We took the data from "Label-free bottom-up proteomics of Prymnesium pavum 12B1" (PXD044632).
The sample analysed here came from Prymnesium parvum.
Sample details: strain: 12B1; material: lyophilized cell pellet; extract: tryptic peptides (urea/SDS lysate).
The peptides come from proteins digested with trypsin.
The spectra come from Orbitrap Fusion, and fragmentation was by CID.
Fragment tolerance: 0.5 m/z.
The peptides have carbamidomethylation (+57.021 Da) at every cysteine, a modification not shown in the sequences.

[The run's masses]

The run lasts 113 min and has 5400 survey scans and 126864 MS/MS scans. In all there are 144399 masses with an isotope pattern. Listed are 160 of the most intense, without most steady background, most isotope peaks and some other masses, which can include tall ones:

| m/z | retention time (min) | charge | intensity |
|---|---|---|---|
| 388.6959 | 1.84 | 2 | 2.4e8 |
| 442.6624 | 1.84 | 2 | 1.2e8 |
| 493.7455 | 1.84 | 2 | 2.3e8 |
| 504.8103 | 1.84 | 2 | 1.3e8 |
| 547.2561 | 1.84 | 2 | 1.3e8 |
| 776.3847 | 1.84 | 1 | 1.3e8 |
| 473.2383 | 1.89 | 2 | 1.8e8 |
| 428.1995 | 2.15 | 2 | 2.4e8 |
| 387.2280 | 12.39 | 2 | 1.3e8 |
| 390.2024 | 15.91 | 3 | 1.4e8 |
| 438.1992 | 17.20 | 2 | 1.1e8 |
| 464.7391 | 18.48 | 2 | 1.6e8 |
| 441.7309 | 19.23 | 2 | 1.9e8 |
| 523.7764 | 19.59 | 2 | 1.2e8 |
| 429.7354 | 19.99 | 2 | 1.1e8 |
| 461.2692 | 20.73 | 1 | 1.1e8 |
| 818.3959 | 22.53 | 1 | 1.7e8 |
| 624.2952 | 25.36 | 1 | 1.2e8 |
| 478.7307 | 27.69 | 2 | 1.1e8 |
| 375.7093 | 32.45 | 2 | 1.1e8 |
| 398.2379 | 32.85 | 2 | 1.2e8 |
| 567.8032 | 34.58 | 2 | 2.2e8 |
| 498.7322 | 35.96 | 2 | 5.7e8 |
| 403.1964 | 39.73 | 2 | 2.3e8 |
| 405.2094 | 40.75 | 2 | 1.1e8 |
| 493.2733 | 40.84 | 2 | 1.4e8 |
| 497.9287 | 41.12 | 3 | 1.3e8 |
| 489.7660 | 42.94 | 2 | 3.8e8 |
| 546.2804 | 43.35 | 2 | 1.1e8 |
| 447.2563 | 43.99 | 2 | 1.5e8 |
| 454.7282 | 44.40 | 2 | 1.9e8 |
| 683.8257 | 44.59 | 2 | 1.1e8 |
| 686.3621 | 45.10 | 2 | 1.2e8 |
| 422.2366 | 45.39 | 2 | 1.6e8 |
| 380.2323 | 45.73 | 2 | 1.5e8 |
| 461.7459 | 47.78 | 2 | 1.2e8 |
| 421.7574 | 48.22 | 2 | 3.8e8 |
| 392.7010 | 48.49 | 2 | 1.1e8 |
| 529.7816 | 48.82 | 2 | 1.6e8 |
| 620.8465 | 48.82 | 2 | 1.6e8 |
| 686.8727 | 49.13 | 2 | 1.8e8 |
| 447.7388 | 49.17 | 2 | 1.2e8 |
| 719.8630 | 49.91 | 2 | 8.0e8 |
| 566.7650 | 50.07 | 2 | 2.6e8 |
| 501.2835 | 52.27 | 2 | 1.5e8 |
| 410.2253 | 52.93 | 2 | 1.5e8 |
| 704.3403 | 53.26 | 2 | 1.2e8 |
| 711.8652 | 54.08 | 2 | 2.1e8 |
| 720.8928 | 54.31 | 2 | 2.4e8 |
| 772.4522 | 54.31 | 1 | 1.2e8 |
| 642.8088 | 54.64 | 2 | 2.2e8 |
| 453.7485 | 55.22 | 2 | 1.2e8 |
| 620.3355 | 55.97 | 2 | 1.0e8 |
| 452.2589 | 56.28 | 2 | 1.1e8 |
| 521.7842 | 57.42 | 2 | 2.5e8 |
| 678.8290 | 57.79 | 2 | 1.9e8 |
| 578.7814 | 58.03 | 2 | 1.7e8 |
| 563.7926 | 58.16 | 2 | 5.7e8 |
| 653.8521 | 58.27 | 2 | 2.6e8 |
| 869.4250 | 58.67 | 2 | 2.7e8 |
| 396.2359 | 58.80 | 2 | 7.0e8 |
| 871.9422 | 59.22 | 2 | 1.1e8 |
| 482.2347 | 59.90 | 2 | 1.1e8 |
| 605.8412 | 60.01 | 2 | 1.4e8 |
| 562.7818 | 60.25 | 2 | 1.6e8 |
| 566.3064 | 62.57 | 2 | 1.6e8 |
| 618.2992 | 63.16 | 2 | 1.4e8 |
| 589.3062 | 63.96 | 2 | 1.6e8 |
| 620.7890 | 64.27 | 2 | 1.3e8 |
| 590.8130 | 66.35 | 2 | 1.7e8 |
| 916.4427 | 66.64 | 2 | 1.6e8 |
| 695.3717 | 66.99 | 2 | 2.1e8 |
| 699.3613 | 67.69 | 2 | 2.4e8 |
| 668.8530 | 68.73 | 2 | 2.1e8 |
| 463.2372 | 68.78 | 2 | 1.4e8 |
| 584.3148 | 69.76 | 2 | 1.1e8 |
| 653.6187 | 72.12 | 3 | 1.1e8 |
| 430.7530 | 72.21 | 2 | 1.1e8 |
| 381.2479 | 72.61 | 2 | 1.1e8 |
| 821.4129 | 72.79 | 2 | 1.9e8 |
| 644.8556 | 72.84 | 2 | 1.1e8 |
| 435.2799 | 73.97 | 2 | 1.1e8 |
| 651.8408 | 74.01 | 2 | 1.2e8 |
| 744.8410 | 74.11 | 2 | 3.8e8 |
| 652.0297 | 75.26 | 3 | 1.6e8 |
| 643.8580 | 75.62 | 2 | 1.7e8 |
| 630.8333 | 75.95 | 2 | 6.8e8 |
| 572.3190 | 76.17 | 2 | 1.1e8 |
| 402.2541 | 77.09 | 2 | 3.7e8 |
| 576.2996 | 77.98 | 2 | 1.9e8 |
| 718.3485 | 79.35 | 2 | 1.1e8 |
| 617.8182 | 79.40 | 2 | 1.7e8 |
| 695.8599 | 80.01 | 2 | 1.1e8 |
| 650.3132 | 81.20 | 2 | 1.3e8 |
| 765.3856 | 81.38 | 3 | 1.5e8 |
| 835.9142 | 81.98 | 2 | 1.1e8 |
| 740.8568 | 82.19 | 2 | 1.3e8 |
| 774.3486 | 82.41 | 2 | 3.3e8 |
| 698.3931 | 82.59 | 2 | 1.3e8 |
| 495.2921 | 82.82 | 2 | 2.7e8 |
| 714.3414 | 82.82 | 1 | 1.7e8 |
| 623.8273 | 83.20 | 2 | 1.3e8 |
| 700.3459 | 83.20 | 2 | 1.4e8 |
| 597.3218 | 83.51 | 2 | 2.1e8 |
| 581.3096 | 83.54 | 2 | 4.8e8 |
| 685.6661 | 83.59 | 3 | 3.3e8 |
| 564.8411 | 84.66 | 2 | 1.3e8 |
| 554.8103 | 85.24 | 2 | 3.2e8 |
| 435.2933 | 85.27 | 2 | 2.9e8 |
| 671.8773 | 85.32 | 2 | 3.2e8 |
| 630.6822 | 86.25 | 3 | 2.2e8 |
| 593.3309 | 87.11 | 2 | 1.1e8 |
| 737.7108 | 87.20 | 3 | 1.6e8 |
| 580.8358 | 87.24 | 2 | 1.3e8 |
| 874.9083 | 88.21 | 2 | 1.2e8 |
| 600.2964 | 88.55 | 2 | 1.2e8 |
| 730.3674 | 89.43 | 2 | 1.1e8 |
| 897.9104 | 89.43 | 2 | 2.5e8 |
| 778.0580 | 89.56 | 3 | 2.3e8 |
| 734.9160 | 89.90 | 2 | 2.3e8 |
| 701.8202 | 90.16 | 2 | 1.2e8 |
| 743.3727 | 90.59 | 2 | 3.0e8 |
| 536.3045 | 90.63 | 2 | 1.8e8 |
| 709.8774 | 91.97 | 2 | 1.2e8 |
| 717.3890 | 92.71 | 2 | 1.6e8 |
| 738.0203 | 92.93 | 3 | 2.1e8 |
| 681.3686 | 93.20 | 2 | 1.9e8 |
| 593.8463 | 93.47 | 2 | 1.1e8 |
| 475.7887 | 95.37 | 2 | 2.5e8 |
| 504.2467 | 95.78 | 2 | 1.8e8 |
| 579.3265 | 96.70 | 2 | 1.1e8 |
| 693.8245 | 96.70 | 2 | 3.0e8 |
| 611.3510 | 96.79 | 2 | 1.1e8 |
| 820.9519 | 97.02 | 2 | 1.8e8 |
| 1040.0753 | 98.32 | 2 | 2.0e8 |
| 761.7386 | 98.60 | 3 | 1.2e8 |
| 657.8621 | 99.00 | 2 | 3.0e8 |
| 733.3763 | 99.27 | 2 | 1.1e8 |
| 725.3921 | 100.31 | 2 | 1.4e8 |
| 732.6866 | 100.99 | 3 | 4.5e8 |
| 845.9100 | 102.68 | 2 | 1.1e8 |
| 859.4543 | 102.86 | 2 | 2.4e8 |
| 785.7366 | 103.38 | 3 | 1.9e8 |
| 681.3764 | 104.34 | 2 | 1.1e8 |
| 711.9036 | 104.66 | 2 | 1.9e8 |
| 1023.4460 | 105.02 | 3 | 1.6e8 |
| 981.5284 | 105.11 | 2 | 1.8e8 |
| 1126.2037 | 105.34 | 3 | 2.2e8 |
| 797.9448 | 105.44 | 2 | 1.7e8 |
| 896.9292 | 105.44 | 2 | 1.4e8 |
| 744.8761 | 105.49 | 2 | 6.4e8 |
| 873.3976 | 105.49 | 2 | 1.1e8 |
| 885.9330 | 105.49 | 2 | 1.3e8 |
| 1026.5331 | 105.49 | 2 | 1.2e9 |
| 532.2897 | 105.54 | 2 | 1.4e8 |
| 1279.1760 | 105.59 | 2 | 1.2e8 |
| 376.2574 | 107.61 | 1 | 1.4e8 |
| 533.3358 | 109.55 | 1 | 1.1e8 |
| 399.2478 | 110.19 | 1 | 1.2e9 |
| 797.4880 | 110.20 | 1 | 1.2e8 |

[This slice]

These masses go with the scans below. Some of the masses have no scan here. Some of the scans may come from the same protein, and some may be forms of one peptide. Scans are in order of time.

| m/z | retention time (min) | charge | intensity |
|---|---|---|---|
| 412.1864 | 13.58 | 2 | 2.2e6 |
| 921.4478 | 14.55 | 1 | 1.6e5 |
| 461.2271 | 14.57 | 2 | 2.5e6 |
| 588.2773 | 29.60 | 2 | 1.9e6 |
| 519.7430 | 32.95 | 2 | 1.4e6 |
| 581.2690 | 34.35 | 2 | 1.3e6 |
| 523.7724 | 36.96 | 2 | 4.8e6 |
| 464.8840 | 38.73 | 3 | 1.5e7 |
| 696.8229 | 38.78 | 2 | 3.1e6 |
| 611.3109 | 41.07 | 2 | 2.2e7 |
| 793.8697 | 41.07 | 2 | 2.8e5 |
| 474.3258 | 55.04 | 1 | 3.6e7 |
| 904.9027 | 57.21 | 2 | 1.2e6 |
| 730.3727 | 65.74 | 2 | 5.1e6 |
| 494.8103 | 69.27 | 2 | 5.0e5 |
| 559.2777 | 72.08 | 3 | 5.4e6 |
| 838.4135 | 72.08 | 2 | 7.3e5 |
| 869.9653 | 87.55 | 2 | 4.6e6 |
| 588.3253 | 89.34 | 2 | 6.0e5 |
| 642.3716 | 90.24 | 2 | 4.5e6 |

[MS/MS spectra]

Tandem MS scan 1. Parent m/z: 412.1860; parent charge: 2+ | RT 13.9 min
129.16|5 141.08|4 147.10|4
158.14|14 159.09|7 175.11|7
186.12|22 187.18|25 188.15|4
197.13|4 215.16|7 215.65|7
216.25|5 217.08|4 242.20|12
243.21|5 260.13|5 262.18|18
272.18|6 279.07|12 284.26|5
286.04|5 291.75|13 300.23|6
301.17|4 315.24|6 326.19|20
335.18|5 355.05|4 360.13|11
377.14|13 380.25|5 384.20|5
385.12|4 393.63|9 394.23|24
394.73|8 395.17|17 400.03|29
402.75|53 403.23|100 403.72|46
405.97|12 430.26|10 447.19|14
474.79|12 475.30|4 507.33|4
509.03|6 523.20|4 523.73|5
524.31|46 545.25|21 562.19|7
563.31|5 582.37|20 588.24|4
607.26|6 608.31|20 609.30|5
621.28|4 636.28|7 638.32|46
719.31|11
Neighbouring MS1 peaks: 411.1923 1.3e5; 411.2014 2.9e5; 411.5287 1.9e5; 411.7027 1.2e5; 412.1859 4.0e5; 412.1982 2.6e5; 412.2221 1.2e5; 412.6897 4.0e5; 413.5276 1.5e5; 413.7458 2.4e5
Best match: NANFDSR
How sure: 99%
Interpreted peaks:
a(2) or y(1)-NH3 158.14
y(1) 175.11
b(2) 186.12
y(2) 262.18
a(3) 272.18
b(3) 300.23
y(3)-NH3 360.13
y(3) 377.14
prec-H2O 2+ 403.23
b(4)-NH3 430.26
b(4) 447.19
y(4)-NH3 507.33
y(4) 524.31
b(5)-NH3 545.25
b(5) 562.19
y(5) 638.32

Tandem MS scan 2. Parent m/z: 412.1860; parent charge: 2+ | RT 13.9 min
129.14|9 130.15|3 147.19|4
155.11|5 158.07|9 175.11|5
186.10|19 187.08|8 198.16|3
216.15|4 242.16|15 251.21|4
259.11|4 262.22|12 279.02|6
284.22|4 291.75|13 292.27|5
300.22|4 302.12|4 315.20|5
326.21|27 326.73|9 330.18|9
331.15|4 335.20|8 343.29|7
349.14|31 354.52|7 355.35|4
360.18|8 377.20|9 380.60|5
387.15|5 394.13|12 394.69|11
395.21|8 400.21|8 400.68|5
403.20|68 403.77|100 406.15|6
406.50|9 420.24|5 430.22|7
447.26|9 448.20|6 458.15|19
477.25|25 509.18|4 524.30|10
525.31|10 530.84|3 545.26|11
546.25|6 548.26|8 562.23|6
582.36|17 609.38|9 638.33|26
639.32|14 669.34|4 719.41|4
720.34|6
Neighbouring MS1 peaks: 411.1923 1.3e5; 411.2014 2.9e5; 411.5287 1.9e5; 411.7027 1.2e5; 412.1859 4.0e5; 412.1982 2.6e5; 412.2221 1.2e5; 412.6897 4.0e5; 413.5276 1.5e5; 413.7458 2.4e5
Same precursor as scan 1 and at about the same time. Shared peaks include that scan's b(3), b(4), b(5), y(1), y(2), y(3), y(4) and y(5).
Best match: NANFDSR
How sure: 98%
Interpreted peaks:
a(2) or y(1)-NH3 158.07
y(1) 175.11
b(2) 186.10
y(2) 262.22
b(3) 300.22
y(3)-NH3 360.18
y(3) 377.20
prec-H2O 2+ 403.20
b(4)-NH3 430.22
b(4) 447.26
y(4) 524.30
b(5)-NH3 545.26
b(5) 562.23
y(5) 638.33
y(5) isotope 639.32

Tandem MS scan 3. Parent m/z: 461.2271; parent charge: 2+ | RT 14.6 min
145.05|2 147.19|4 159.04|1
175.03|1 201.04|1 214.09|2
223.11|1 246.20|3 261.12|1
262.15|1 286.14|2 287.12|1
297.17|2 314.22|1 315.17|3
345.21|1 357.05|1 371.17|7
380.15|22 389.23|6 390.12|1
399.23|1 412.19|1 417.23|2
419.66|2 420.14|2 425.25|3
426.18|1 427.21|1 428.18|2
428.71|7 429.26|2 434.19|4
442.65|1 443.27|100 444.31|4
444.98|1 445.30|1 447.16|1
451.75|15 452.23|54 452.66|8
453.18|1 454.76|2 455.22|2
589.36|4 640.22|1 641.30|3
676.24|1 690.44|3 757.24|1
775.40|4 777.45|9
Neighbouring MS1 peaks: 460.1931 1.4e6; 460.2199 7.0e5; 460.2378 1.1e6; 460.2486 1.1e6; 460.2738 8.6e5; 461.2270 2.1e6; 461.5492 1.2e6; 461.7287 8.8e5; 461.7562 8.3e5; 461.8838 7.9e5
Best match: GSSTEDVVK
How sure: 99%
Interpreted peaks:
b(2) 145.05
y(1) 147.19
y(2) 246.20
b(4)-H2O 315.17
y(7)-H2O 2+ 380.15
y(7) 2+ 389.23
a(5) 434.19
y(4)-NH3 443.27
prec-H2O 2+ 452.23
y(5) 589.36
y(6) 690.44
b(8) 775.40
y(7) 777.45

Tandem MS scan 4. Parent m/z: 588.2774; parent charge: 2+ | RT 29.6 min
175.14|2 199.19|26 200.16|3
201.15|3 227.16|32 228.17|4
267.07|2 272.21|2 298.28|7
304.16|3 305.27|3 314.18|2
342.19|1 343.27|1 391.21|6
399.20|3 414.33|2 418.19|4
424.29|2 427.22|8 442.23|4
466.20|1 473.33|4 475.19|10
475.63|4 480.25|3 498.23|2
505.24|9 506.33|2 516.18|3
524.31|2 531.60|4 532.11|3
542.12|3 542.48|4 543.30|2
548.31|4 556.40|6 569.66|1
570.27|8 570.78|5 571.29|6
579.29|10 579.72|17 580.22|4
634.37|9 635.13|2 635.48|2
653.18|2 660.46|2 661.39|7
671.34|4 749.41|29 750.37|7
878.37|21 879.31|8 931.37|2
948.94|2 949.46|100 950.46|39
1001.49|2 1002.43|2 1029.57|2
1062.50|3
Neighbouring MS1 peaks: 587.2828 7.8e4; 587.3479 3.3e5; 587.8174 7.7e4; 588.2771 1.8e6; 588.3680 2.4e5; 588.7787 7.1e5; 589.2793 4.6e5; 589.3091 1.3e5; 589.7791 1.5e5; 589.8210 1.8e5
Best match: LLAEDENSER
How sure: 99%
Interpreted peaks:
y(1) 175.14
a(2) 199.19
b(2) 227.16
b(3) 298.28
y(2) 304.16
y(3) 391.21
a(4) 399.20
b(4) 427.22
y(8) 2+ 475.19
y(4) 505.24
y(4) isotope 506.33
b(5)-H2O 524.31
prec-H2O 2+ 579.29
y(5) 634.37
b(6) 671.34
y(6) 749.41
y(6) isotope 750.37
y(7) 878.37
y(7) isotope 879.31
y(8)-H2O 931.37
y(8) 949.46
y(8) isotope 950.46
b(9) 1001.49
y(9) 1062.50

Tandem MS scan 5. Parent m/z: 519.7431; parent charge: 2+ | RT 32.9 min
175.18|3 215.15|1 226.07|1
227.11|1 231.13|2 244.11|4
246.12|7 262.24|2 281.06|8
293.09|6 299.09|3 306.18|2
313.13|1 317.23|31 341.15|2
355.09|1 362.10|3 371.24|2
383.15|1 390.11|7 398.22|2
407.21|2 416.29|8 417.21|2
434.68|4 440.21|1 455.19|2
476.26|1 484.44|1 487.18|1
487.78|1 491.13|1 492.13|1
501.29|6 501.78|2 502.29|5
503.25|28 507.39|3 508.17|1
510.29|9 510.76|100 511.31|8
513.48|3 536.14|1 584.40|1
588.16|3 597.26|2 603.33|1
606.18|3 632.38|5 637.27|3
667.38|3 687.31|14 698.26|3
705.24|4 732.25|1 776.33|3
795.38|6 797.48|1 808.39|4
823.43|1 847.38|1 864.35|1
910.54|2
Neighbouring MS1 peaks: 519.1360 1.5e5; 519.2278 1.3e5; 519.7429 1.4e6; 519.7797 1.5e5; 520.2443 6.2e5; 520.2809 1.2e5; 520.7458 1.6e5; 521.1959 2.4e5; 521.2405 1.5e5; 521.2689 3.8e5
Best match: QDYESVAAR
How sure: 99%
Interpreted peaks:
y(1) 175.18
b(2) 244.11
y(2) 246.12
y(3) 317.23
b(3)-NH3 390.11
y(4) 416.29
y(4) isotope 417.21
y(5) 503.25
prec-H2O 2+ 510.76
b(5)-NH3 606.18
y(6) 632.38
b(6)-NH3 705.24
b(7)-NH3 776.33
y(7) 795.38

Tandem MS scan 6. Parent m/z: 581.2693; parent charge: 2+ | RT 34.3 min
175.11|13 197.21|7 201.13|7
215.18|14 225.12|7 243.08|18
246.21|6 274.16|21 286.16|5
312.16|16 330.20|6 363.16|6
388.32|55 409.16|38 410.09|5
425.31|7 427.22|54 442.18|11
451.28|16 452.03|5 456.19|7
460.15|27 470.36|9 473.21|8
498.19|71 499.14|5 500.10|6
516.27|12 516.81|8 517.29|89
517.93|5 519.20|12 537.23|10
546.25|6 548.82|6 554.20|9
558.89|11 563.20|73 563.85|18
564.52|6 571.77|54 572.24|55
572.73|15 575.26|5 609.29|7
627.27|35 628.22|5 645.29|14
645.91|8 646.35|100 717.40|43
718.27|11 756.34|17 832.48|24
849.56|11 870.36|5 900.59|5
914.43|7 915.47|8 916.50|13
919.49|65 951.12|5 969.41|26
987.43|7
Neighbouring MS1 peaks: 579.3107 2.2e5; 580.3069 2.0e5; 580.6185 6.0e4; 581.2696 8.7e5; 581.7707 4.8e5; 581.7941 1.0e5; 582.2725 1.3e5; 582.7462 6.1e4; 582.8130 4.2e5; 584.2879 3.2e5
Best match: ELSDAEENVR
How sure: 99%
Interpreted peaks:
y(1) 175.11
a(2) 215.18
b(2)-H2O 225.12
b(2) 243.08
y(2) 274.16
b(3)-H2O 312.16
b(3) 330.20
y(3) 388.32
b(4)-H2O 427.22
y(8)-H2O 2+ 451.28
y(8) 2+ 460.15
b(5)-H2O 498.19
b(5)-H2O isotope 499.14
b(5) 516.27
y(9) 2+ 516.81
y(4) 517.29
prec-H2O 2+ 572.24
b(6)-H2O 627.27
b(6)-H2O isotope 628.22
b(6) 645.29
y(5) 646.35
y(6) 717.40
y(6) isotope 718.27
b(7)-H2O 756.34
y(7) 832.48
b(8)-H2O 870.36
y(8) 919.49
b(9)-H2O 969.41
b(9) 987.43

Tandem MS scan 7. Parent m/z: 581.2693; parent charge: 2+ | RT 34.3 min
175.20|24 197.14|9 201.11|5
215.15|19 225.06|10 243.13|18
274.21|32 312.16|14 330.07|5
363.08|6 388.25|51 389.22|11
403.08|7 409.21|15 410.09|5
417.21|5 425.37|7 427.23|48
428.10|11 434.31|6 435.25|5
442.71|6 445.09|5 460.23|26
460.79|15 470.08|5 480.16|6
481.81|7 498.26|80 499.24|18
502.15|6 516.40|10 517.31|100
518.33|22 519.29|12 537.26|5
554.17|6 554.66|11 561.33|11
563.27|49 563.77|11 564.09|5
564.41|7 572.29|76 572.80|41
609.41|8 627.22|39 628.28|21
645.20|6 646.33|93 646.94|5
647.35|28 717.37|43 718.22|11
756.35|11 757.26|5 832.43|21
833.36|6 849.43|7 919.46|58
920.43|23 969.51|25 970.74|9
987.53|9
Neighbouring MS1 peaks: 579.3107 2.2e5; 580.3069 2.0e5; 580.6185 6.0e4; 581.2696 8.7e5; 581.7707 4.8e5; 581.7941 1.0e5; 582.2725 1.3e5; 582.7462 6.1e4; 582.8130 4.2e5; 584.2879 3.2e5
The same precursor as scan 6 and at about the same time. Recurring here: scan 6's y(2), y(3), y(4), y(5), y(6), y(7), y(8) and y(8) 2+.
Best match: ELSDAEENVR
How sure: 99%
Interpreted peaks:
y(1) 175.20
a(2) 215.15
b(2)-H2O 225.06
b(2) 243.13
y(2) 274.21
b(3)-H2O 312.16
b(3) 330.07
y(3) 388.25
y(3) isotope 389.22
a(4) 417.21
b(4)-H2O 427.23
b(4)-H2O isotope 428.10
b(4) 445.09
y(8) 2+ 460.23
b(5)-H2O 498.26
b(5) 516.40
y(4) 517.31
y(4) isotope 518.33
prec-H2O 2+ 572.29
b(6)-H2O 627.22
b(6) 645.20
y(5) 646.33
y(6) 717.37
y(6) isotope 718.22
b(7)-H2O 756.35
b(7)-H2O isotope 757.26
y(7) 832.43
y(7) isotope 833.36
y(8) 919.46
y(8) isotope 920.43
b(9)-H2O 969.51
b(9) 987.53

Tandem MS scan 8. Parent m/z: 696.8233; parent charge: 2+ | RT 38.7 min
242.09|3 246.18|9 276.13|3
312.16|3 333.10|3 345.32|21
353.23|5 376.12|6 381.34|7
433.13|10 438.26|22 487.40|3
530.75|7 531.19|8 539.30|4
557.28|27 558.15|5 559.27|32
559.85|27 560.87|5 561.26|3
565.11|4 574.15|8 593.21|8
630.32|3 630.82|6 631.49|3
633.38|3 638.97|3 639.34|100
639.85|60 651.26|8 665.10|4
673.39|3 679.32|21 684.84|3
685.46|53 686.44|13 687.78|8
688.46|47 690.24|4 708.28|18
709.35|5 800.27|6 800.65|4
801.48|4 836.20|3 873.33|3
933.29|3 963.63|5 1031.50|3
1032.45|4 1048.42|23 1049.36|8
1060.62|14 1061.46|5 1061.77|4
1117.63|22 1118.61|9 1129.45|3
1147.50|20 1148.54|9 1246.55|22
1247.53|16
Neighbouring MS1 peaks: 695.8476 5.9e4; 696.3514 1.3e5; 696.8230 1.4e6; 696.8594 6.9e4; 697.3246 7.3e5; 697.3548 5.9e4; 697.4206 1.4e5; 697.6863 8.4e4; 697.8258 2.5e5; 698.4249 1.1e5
Best match: DCGPYDKPDVVK
How sure: 99%
Interpreted peaks:
y(2) 246.18
b(2) 276.13
b(3) 333.10
y(3) 345.32
y(9) 2+ 531.19
y(5)-H2O 539.30
y(5) 557.28
y(5) isotope 558.15
y(10) 2+ 559.27
b(5) 593.21
y(11) 2+ 639.34
y(6) 685.46
y(6) isotope 686.44
b(6)-H2O 690.24
b(6) 708.28
b(6) isotope 709.35
b(8) 933.29
y(8) 963.63
b(9)-NH3 1031.50
b(9) 1048.42
b(9) isotope 1049.36
y(9) 1060.62
y(9) isotope 1061.46
y(10) 1117.63
y(10) isotope 1118.61
b(10)-H2O 1129.45
b(10) 1147.50
b(10) isotope 1148.54
b(11) 1246.55
b(11) isotope 1247.53

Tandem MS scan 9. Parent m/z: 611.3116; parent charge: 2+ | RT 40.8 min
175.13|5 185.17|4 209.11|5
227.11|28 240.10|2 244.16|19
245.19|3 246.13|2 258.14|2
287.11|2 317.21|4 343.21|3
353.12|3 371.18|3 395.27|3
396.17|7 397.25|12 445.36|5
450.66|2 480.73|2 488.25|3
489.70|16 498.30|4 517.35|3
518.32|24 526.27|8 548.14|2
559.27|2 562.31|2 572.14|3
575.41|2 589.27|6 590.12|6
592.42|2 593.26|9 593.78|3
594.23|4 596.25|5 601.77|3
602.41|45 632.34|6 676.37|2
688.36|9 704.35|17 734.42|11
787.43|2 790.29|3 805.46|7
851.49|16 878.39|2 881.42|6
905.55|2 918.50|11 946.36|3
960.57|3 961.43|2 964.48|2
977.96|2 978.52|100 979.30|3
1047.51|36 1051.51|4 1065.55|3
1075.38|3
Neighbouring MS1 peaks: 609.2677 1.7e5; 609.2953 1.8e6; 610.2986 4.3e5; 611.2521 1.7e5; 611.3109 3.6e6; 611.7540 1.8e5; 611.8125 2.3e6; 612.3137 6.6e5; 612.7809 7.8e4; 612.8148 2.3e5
Best match: VASLYNEQAAR
How sure: 95%
Interpreted peaks:
y(1) 175.13
b(3) 258.14
y(3) 317.21
a(4) 343.21
b(4) 371.18
y(4) 445.36
y(9) 2+ 526.27
prec-H2O 2+ 602.41
y(6) 688.36
y(7) 851.49
b(8) 905.55
y(8) 964.48
b(10) 1047.51
y(9) 1051.51

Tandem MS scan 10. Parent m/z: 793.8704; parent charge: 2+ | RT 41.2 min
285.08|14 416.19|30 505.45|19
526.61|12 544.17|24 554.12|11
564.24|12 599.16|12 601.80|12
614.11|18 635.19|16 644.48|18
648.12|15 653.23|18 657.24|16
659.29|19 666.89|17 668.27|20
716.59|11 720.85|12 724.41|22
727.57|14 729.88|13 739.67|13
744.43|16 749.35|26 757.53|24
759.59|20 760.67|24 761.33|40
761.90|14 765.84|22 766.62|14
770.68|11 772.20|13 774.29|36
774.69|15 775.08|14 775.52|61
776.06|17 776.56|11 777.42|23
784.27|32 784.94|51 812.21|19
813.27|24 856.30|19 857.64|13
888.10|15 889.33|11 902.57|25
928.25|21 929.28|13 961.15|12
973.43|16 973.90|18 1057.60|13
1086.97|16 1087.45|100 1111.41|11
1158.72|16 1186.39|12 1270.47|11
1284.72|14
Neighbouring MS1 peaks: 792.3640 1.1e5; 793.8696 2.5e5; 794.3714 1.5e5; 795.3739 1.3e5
Best match: EAVEANAQDDGALQR
How sure: 99%
Interpreted peaks:
y(2)-H2O 285.08
y(3) 416.19
y(5) or y(10) 2+ 544.17
b(6) 614.11
y(12) 2+ 644.48
a(7) 657.24
y(6) 659.29
b(7)-NH3 668.27
y(7) 774.29
prec-H2O 2+ 784.94
b(8) 813.27
b(9) 928.25
b(9) isotope 929.28
y(9) 973.43
y(10) 1087.45
y(12)-NH3 1270.47

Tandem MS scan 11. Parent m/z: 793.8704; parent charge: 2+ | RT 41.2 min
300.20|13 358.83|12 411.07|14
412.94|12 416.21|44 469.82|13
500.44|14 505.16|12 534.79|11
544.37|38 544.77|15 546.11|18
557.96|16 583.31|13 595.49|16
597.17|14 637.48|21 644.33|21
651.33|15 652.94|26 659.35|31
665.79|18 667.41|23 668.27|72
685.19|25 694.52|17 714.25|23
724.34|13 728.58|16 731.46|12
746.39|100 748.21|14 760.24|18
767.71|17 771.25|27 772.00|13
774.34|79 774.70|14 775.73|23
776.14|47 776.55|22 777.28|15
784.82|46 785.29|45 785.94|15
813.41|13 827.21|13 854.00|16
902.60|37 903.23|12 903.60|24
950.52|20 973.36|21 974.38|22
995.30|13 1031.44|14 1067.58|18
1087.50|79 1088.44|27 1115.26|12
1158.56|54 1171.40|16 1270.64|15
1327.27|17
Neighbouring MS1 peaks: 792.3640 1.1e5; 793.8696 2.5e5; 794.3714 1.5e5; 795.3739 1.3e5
Same precursor as scan 10 and at about the same time. Recurring here: that scan's b(8), y(3), y(6), y(7), y(9), y(10) and y(12) 2+.
Best match: EAVEANAQDDGALQR
How sure: 99%
Interpreted peaks:
b(3) 300.20
y(3) 416.21
y(5) or y(10) 2+ 544.37
b(6)-NH3 597.17
y(12) 2+ 644.33
y(6) 659.35
b(7)-NH3 668.27
y(7) 774.34
prec-H2O 2+ 784.82
b(8) 813.41
y(8) 902.60
y(9) 973.36
y(10) 1087.50
y(10) isotope 1088.44
y(11) 1158.56
b(12) 1171.40

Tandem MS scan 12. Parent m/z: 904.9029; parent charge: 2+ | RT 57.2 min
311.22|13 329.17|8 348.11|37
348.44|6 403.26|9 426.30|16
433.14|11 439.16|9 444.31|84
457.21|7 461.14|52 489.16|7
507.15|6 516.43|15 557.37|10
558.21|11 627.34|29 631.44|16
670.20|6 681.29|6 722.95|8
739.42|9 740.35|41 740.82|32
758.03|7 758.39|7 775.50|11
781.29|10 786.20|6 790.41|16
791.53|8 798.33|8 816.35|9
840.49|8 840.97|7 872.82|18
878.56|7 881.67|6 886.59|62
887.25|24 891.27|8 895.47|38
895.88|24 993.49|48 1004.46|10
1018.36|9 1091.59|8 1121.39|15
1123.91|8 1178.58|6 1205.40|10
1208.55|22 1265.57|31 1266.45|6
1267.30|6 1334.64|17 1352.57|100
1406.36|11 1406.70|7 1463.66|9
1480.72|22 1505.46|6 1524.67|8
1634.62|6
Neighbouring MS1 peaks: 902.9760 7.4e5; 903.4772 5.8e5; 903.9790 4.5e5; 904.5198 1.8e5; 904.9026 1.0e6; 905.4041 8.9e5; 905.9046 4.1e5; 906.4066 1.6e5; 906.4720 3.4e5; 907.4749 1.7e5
Best match: GATVQSGSQSDCDLLDR
How sure: 99%
Interpreted peaks:
b(4)-H2O 311.22
b(4) 329.17
y(3) 403.26
b(5)-H2O 439.16
b(5) 457.21
y(4) 516.43
y(5) 631.44
y(13) 2+ 740.82
y(14) 2+ 790.41
b(9)-H2O 798.33
b(9) 816.35
y(15) 2+ 840.97
prec-H2O 2+ 895.47
y(8) 993.49
b(11) 1018.36
y(9) 1121.39
b(12) 1178.58
y(10) 1208.55
y(11) 1265.57
y(11) isotope 1266.45
y(12)-H2O 1334.64
y(12) 1352.57
b(14) 1406.70
y(13)-NH3 1463.66
y(13) 1480.72
b(16) 1634.62

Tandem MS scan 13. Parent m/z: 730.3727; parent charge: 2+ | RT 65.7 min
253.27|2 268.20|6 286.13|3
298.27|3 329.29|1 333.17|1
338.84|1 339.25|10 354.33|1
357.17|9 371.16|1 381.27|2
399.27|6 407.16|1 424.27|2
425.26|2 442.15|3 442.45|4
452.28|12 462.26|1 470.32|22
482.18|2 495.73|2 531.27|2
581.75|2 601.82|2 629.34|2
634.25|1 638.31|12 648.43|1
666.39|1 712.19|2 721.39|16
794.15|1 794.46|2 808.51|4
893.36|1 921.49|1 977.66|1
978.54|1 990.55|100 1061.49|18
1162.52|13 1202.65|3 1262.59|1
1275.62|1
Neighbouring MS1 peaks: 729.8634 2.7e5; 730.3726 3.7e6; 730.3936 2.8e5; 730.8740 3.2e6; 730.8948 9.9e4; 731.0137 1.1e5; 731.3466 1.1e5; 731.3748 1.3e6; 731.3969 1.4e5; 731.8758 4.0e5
Best match: IALTAPVCTAEGEK
How sure: 99%
Interpreted peaks:
b(3) 298.27
y(3) 333.17
b(4)-H2O 381.27
b(4) 399.27
a(5) 442.45
b(5)-H2O 452.28
y(4) 462.26
b(5) 470.32
y(12) 2+ 638.31
prec-H2O 2+ 721.39
b(8)-H2O 808.51
y(9) 990.55
y(10) 1061.49
y(11) 1162.52

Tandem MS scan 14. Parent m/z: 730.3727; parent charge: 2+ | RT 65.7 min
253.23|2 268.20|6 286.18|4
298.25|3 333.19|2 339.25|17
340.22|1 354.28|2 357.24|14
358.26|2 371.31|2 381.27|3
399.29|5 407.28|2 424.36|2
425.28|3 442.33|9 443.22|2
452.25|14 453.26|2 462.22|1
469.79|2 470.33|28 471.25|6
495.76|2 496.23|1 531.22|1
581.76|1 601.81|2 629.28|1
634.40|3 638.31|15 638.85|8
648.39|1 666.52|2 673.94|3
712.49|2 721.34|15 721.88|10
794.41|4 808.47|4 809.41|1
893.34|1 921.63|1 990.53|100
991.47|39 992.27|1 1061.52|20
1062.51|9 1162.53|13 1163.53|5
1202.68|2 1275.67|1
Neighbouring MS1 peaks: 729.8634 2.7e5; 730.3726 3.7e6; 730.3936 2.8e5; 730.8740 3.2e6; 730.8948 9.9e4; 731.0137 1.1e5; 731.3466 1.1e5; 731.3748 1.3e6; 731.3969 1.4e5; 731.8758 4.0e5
The same precursor as scan 13 and at about the same time. Recurring here: that scan's b(4), b(5), y(3), y(4), y(9), y(10), y(11) and y(12) 2+.
Best match: IALTAPVCTAEGEK
How sure: 99%
Interpreted peaks:
b(3) 298.25
y(3) 333.19
b(4)-H2O 381.27
b(4) 399.29
a(5) 442.33
b(5)-H2O 452.25
y(4) 462.22
b(5) 470.33
b(5) isotope 471.25
y(9) 2+ 495.76
y(6) 634.40
y(12) 2+ 638.31
b(7)-H2O 648.39
b(7) 666.52
y(13) 2+ 673.94
prec-H2O 2+ 721.34
y(7) 794.41
b(8)-H2O 808.47
b(8)-H2O isotope 809.41
y(9) 990.53
y(9) isotope 991.47
y(10) 1061.52
y(10) isotope 1062.51
y(11) 1162.53
y(11) isotope 1163.53

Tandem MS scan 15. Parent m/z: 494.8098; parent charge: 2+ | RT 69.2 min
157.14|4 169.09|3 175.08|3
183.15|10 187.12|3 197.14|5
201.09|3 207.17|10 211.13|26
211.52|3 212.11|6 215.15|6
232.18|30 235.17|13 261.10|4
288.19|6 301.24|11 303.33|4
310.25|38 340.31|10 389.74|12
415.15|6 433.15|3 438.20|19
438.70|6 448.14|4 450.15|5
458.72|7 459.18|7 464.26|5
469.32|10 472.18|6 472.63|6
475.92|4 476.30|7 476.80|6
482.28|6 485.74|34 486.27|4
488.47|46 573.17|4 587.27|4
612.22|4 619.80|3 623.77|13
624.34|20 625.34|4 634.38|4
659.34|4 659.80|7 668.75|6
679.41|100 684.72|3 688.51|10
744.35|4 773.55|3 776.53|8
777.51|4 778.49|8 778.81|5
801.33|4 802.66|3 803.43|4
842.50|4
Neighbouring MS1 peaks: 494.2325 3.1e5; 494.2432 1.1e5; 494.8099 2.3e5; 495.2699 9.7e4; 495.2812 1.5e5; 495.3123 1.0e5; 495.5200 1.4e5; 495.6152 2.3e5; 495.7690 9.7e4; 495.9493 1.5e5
Best match: LPVPLPAPGK
How sure: 99%
Interpreted peaks:
a(2) 183.15
y(2)-NH3 187.12
b(2) 211.13
y(5) 2+ 235.17
y(3) 301.24
b(3) 310.25
y(7) 2+ 340.31
y(8) 2+ 389.74
y(9) 2+ 438.20
y(5) 469.32
prec-H2O 2+ 485.74
y(7) 679.41
b(7) 688.51
y(8) 778.49
b(9) 842.50

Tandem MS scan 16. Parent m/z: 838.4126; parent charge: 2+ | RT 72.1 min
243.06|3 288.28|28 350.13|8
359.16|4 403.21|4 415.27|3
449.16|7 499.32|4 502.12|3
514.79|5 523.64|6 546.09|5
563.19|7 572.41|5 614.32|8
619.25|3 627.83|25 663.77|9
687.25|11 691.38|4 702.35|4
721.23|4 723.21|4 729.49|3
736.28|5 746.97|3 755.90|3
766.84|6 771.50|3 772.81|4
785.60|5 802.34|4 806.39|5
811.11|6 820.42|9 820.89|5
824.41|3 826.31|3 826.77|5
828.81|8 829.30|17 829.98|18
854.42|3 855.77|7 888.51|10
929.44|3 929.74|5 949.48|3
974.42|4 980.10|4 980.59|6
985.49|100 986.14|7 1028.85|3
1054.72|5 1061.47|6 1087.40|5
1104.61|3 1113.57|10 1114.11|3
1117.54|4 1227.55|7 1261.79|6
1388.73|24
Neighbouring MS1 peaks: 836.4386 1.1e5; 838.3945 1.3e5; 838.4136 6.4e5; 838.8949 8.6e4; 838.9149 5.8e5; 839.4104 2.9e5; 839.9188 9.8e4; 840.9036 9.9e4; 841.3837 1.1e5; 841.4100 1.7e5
Best match: SFDVNKPGEEVADLR
How sure: 99%
Interpreted peaks:
y(2) 288.28
b(3) 350.13
y(3) 403.21
b(4) 449.16
b(5) 563.19
y(11) 2+ 614.32
y(12) 2+ 663.77
b(6) 691.38
y(6) 702.35
prec-H2O 2+ 829.30
y(8) 888.51
b(9) 974.42
y(9) 985.49
y(10) 1113.57
y(11) 1227.55
b(13) 1388.73

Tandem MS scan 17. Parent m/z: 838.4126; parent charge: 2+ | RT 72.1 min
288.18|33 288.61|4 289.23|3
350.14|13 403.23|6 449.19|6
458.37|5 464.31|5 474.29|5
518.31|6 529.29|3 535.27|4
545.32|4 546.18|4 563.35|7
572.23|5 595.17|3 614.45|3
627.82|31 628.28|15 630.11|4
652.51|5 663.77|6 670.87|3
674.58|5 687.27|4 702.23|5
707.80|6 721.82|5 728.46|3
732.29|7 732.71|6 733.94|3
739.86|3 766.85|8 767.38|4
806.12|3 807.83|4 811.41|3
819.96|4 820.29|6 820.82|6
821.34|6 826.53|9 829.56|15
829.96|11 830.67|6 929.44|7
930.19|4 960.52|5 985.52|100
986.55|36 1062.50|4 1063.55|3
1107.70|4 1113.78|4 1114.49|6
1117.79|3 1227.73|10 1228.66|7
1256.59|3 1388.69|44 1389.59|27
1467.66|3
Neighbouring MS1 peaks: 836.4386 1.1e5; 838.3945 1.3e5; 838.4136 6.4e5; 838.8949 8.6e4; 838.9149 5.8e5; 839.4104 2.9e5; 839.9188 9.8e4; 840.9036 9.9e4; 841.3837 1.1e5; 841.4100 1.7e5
Same precursor as scan 16 and at about the same time. Shared peaks include scan 16's b(4), b(5), b(13), y(2), y(3), y(9), y(11) and y(11) 2+.
Best match: SFDVNKPGEEVADLR
How sure: 99%
Interpreted peaks:
y(2) 288.18
b(3) 350.14
y(3) 403.23
b(4) 449.19
y(4) 474.29
a(5) 535.27
b(5)-H2O 545.32
b(5)-NH3 546.18
b(5) 563.35
y(11) 2+ 614.45
b(12)-H2O 2+ 628.28
prec-H2O 2+ 829.56
y(9) 985.52
y(9) isotope 986.55
y(11) 1227.73
y(11) isotope 1228.66
b(12)-NH3 1256.59
b(13) 1388.69
b(13) isotope 1389.59

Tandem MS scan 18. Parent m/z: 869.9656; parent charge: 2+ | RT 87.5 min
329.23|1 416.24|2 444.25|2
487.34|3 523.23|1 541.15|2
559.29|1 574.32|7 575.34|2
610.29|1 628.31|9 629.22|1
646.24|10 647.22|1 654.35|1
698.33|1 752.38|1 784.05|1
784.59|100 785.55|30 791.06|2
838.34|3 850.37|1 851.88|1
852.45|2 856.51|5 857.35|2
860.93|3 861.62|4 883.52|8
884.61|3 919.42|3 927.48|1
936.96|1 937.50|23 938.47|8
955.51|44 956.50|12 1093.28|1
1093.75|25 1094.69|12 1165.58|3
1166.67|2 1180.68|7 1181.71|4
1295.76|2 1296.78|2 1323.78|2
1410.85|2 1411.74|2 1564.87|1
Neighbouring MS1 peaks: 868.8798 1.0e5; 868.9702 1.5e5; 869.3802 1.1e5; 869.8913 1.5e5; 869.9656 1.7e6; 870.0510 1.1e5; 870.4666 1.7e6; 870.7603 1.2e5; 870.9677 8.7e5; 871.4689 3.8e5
Best match: GTVADDSPIVPISAQLR
How sure: 99%
Interpreted peaks:
y(4) 487.34
b(6)-H2O 541.15
y(5) 574.32
y(5) isotope 575.34
b(7)-H2O 628.31
b(7)-H2O isotope 629.22
b(7) 646.24
b(7) isotope 647.22
y(7) 784.59
y(7) isotope 785.55
b(9)-H2O 838.34
b(9) 856.51
b(9) isotope 857.35
prec-H2O 2+ 860.93
y(8) 883.52
y(8) isotope 884.61
b(10)-H2O 937.50
b(10)-H2O isotope 938.47
b(10) 955.51
b(10) isotope 956.50
y(10) 1093.75
y(10) isotope 1094.69
b(12) 1165.58
b(12) isotope 1166.67
y(11) 1180.68
y(11) isotope 1181.71
b(16) 1564.87

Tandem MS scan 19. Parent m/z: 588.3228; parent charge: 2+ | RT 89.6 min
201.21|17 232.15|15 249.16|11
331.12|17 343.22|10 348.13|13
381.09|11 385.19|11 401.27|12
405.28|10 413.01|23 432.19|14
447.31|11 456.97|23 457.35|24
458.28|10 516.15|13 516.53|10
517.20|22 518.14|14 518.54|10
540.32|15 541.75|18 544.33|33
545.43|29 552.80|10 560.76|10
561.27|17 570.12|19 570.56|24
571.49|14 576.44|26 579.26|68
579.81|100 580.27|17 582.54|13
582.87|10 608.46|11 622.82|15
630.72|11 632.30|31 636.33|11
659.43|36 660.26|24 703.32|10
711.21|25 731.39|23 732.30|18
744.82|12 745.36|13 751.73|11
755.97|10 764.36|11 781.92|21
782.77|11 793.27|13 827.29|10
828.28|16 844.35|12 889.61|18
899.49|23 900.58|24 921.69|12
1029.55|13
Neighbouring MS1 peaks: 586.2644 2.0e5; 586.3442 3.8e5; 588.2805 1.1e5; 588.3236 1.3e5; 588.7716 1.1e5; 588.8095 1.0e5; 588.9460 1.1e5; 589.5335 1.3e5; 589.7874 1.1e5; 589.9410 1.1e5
Best match: SLMLVSDVVGR
How sure: 99%
Interpreted peaks:
b(2) 201.21
y(2) 232.15
y(3) 331.12
b(5) 544.33
prec-H2O 2+ 579.81
y(6) 632.30
y(7) 731.39
y(8) 844.35

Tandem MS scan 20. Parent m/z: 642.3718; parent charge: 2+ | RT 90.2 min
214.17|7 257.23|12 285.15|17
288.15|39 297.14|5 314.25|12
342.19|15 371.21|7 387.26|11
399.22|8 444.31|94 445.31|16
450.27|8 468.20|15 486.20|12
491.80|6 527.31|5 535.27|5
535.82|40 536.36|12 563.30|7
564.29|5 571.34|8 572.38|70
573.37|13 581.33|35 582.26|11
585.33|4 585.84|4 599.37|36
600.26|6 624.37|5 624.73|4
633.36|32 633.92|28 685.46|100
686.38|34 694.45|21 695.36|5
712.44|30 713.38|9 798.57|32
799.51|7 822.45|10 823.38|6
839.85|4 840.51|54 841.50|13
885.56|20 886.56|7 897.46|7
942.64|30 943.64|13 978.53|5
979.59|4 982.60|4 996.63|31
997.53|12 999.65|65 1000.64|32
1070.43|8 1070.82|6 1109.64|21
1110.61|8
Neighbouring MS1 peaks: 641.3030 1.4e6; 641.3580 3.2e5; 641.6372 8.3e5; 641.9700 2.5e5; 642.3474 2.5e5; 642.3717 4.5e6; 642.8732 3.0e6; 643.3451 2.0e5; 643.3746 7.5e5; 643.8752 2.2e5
Best match: GGVAGGSILQGVLR
How sure: 99%
Interpreted peaks:
b(3) 214.17
a(4) 257.23
b(4) 285.15
y(2) 288.15
a(5) 314.25
b(5) 342.19
a(6) 371.21
y(3) 387.26
b(6) 399.22
y(4) 444.31
y(4) isotope 445.31
b(7)-H2O 468.20
b(7) 486.20
y(11) 2+ 535.82
a(8) 571.34
y(5) 572.38
y(5) isotope 573.37
b(8)-H2O 581.33
b(8)-H2O isotope 582.26
y(12) 2+ 585.33
b(8) 599.37
b(8) isotope 600.26
prec-H2O 2+ 633.36
y(6) 685.46
y(6) isotope 686.38
b(9)-H2O 694.45
b(9)-H2O isotope 695.36
b(9) 712.44
b(9) isotope 713.38
y(7) 798.57
y(7) isotope 799.51
b(10)-H2O 822.45
b(10) 840.51
b(10) isotope 841.50
y(8) 885.56
y(8) isotope 886.56
b(11) 897.46
y(9) 942.64
y(9) isotope 943.64
b(12)-H2O 978.53
y(10)-NH3 982.60
b(12) 996.63
b(12) isotope 997.53
y(10) 999.65
y(10) isotope 1000.64
b(13) 1109.64
b(13) isotope 1110.61

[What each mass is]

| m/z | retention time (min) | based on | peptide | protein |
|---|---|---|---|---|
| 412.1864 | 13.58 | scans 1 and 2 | NANFDSR | Uncharacterized protein (A0AB34JC54) |
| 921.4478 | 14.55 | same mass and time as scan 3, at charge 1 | GSSTEDVVK | protein-synthesizing GTPase (A0AB34ILW7) |
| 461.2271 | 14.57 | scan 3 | GSSTEDVVK | protein-synthesizing GTPase (A0AB34ILW7) |
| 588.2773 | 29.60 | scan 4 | LLAEDENSER | Uncharacterized protein (A0AB34JC54) |
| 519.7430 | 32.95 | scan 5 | QDYESVAAR | PX domain-containing protein (A0AB34IJD0) |
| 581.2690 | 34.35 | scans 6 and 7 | ELSDAEENVR | PX domain-containing protein (A0AB34IJD0) |
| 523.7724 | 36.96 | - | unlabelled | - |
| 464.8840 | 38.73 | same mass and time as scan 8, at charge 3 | DCGPYDKPDVVK | 40S ribosomal protein S15 (A0AB34JMX0) |
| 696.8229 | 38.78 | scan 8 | DCGPYDKPDVVK | 40S ribosomal protein S15 (A0AB34JMX0) |
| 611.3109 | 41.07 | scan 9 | VASLYNEQAAR | PX domain-containing protein (A0AB34IJD0) |
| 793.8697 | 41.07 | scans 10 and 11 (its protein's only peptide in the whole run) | EAVEANAQDDGALQR | NFACT RNA-binding domain-containing protein (A0AB34JU32) (rests on one peptide) |
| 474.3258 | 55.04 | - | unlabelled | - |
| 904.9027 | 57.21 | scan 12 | GATVQSGSQSDCDLLDR | Uncharacterized protein (A0AB34JC54) |
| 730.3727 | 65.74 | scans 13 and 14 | IALTAPVCTAEGEK | protein-synthesizing GTPase (A0AB34ILW7) |
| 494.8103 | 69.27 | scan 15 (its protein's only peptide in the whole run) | LPVPLPAPGK | Nucleotide-diphospho-sugar transferase domain-containing protein (A0AB34IG42) (rests on one peptide) |
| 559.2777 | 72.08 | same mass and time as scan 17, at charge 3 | SFDVNKPGEEVADLR | protein-synthesizing GTPase (A0AB34ILW7) |
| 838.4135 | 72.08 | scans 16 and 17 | SFDVNKPGEEVADLR | protein-synthesizing GTPase (A0AB34ILW7) |
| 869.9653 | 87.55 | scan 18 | GTVADDSPIVPISAQLR | protein-synthesizing GTPase (A0AB34ILW7) |
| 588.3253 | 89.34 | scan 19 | SLMLVSDVVGR | Protein kinase domain-containing protein (A0AB34IH55) |
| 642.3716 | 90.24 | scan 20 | GGVAGGSILQGVLR | protein-synthesizing GTPase (A0AB34ILW7) |

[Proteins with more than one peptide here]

- Scans 1, 2, 4 and 12: 3 peptides of Uncharacterized protein (AB1Y20_002556, A0AB34JC54). These scans cover residues 30-36, 39-55 and 297-306 of its 346 residues.
- Scans 3, 13, 14, 16, 17, 18 and 20: 5 peptides of protein-synthesizing GTPase (AB1Y20_012832, A0AB34ILW7). These scans cover residues 100-108, 203-219, 251-279 and 417-430 of its 459 residues.
- Scans 5, 6, 7 and 9: 3 peptides of PX domain-containing protein (AB1Y20_012759, A0AB34IJD0). These scans cover residues 355-365, 431-440 and 444-452 of its 507 residues.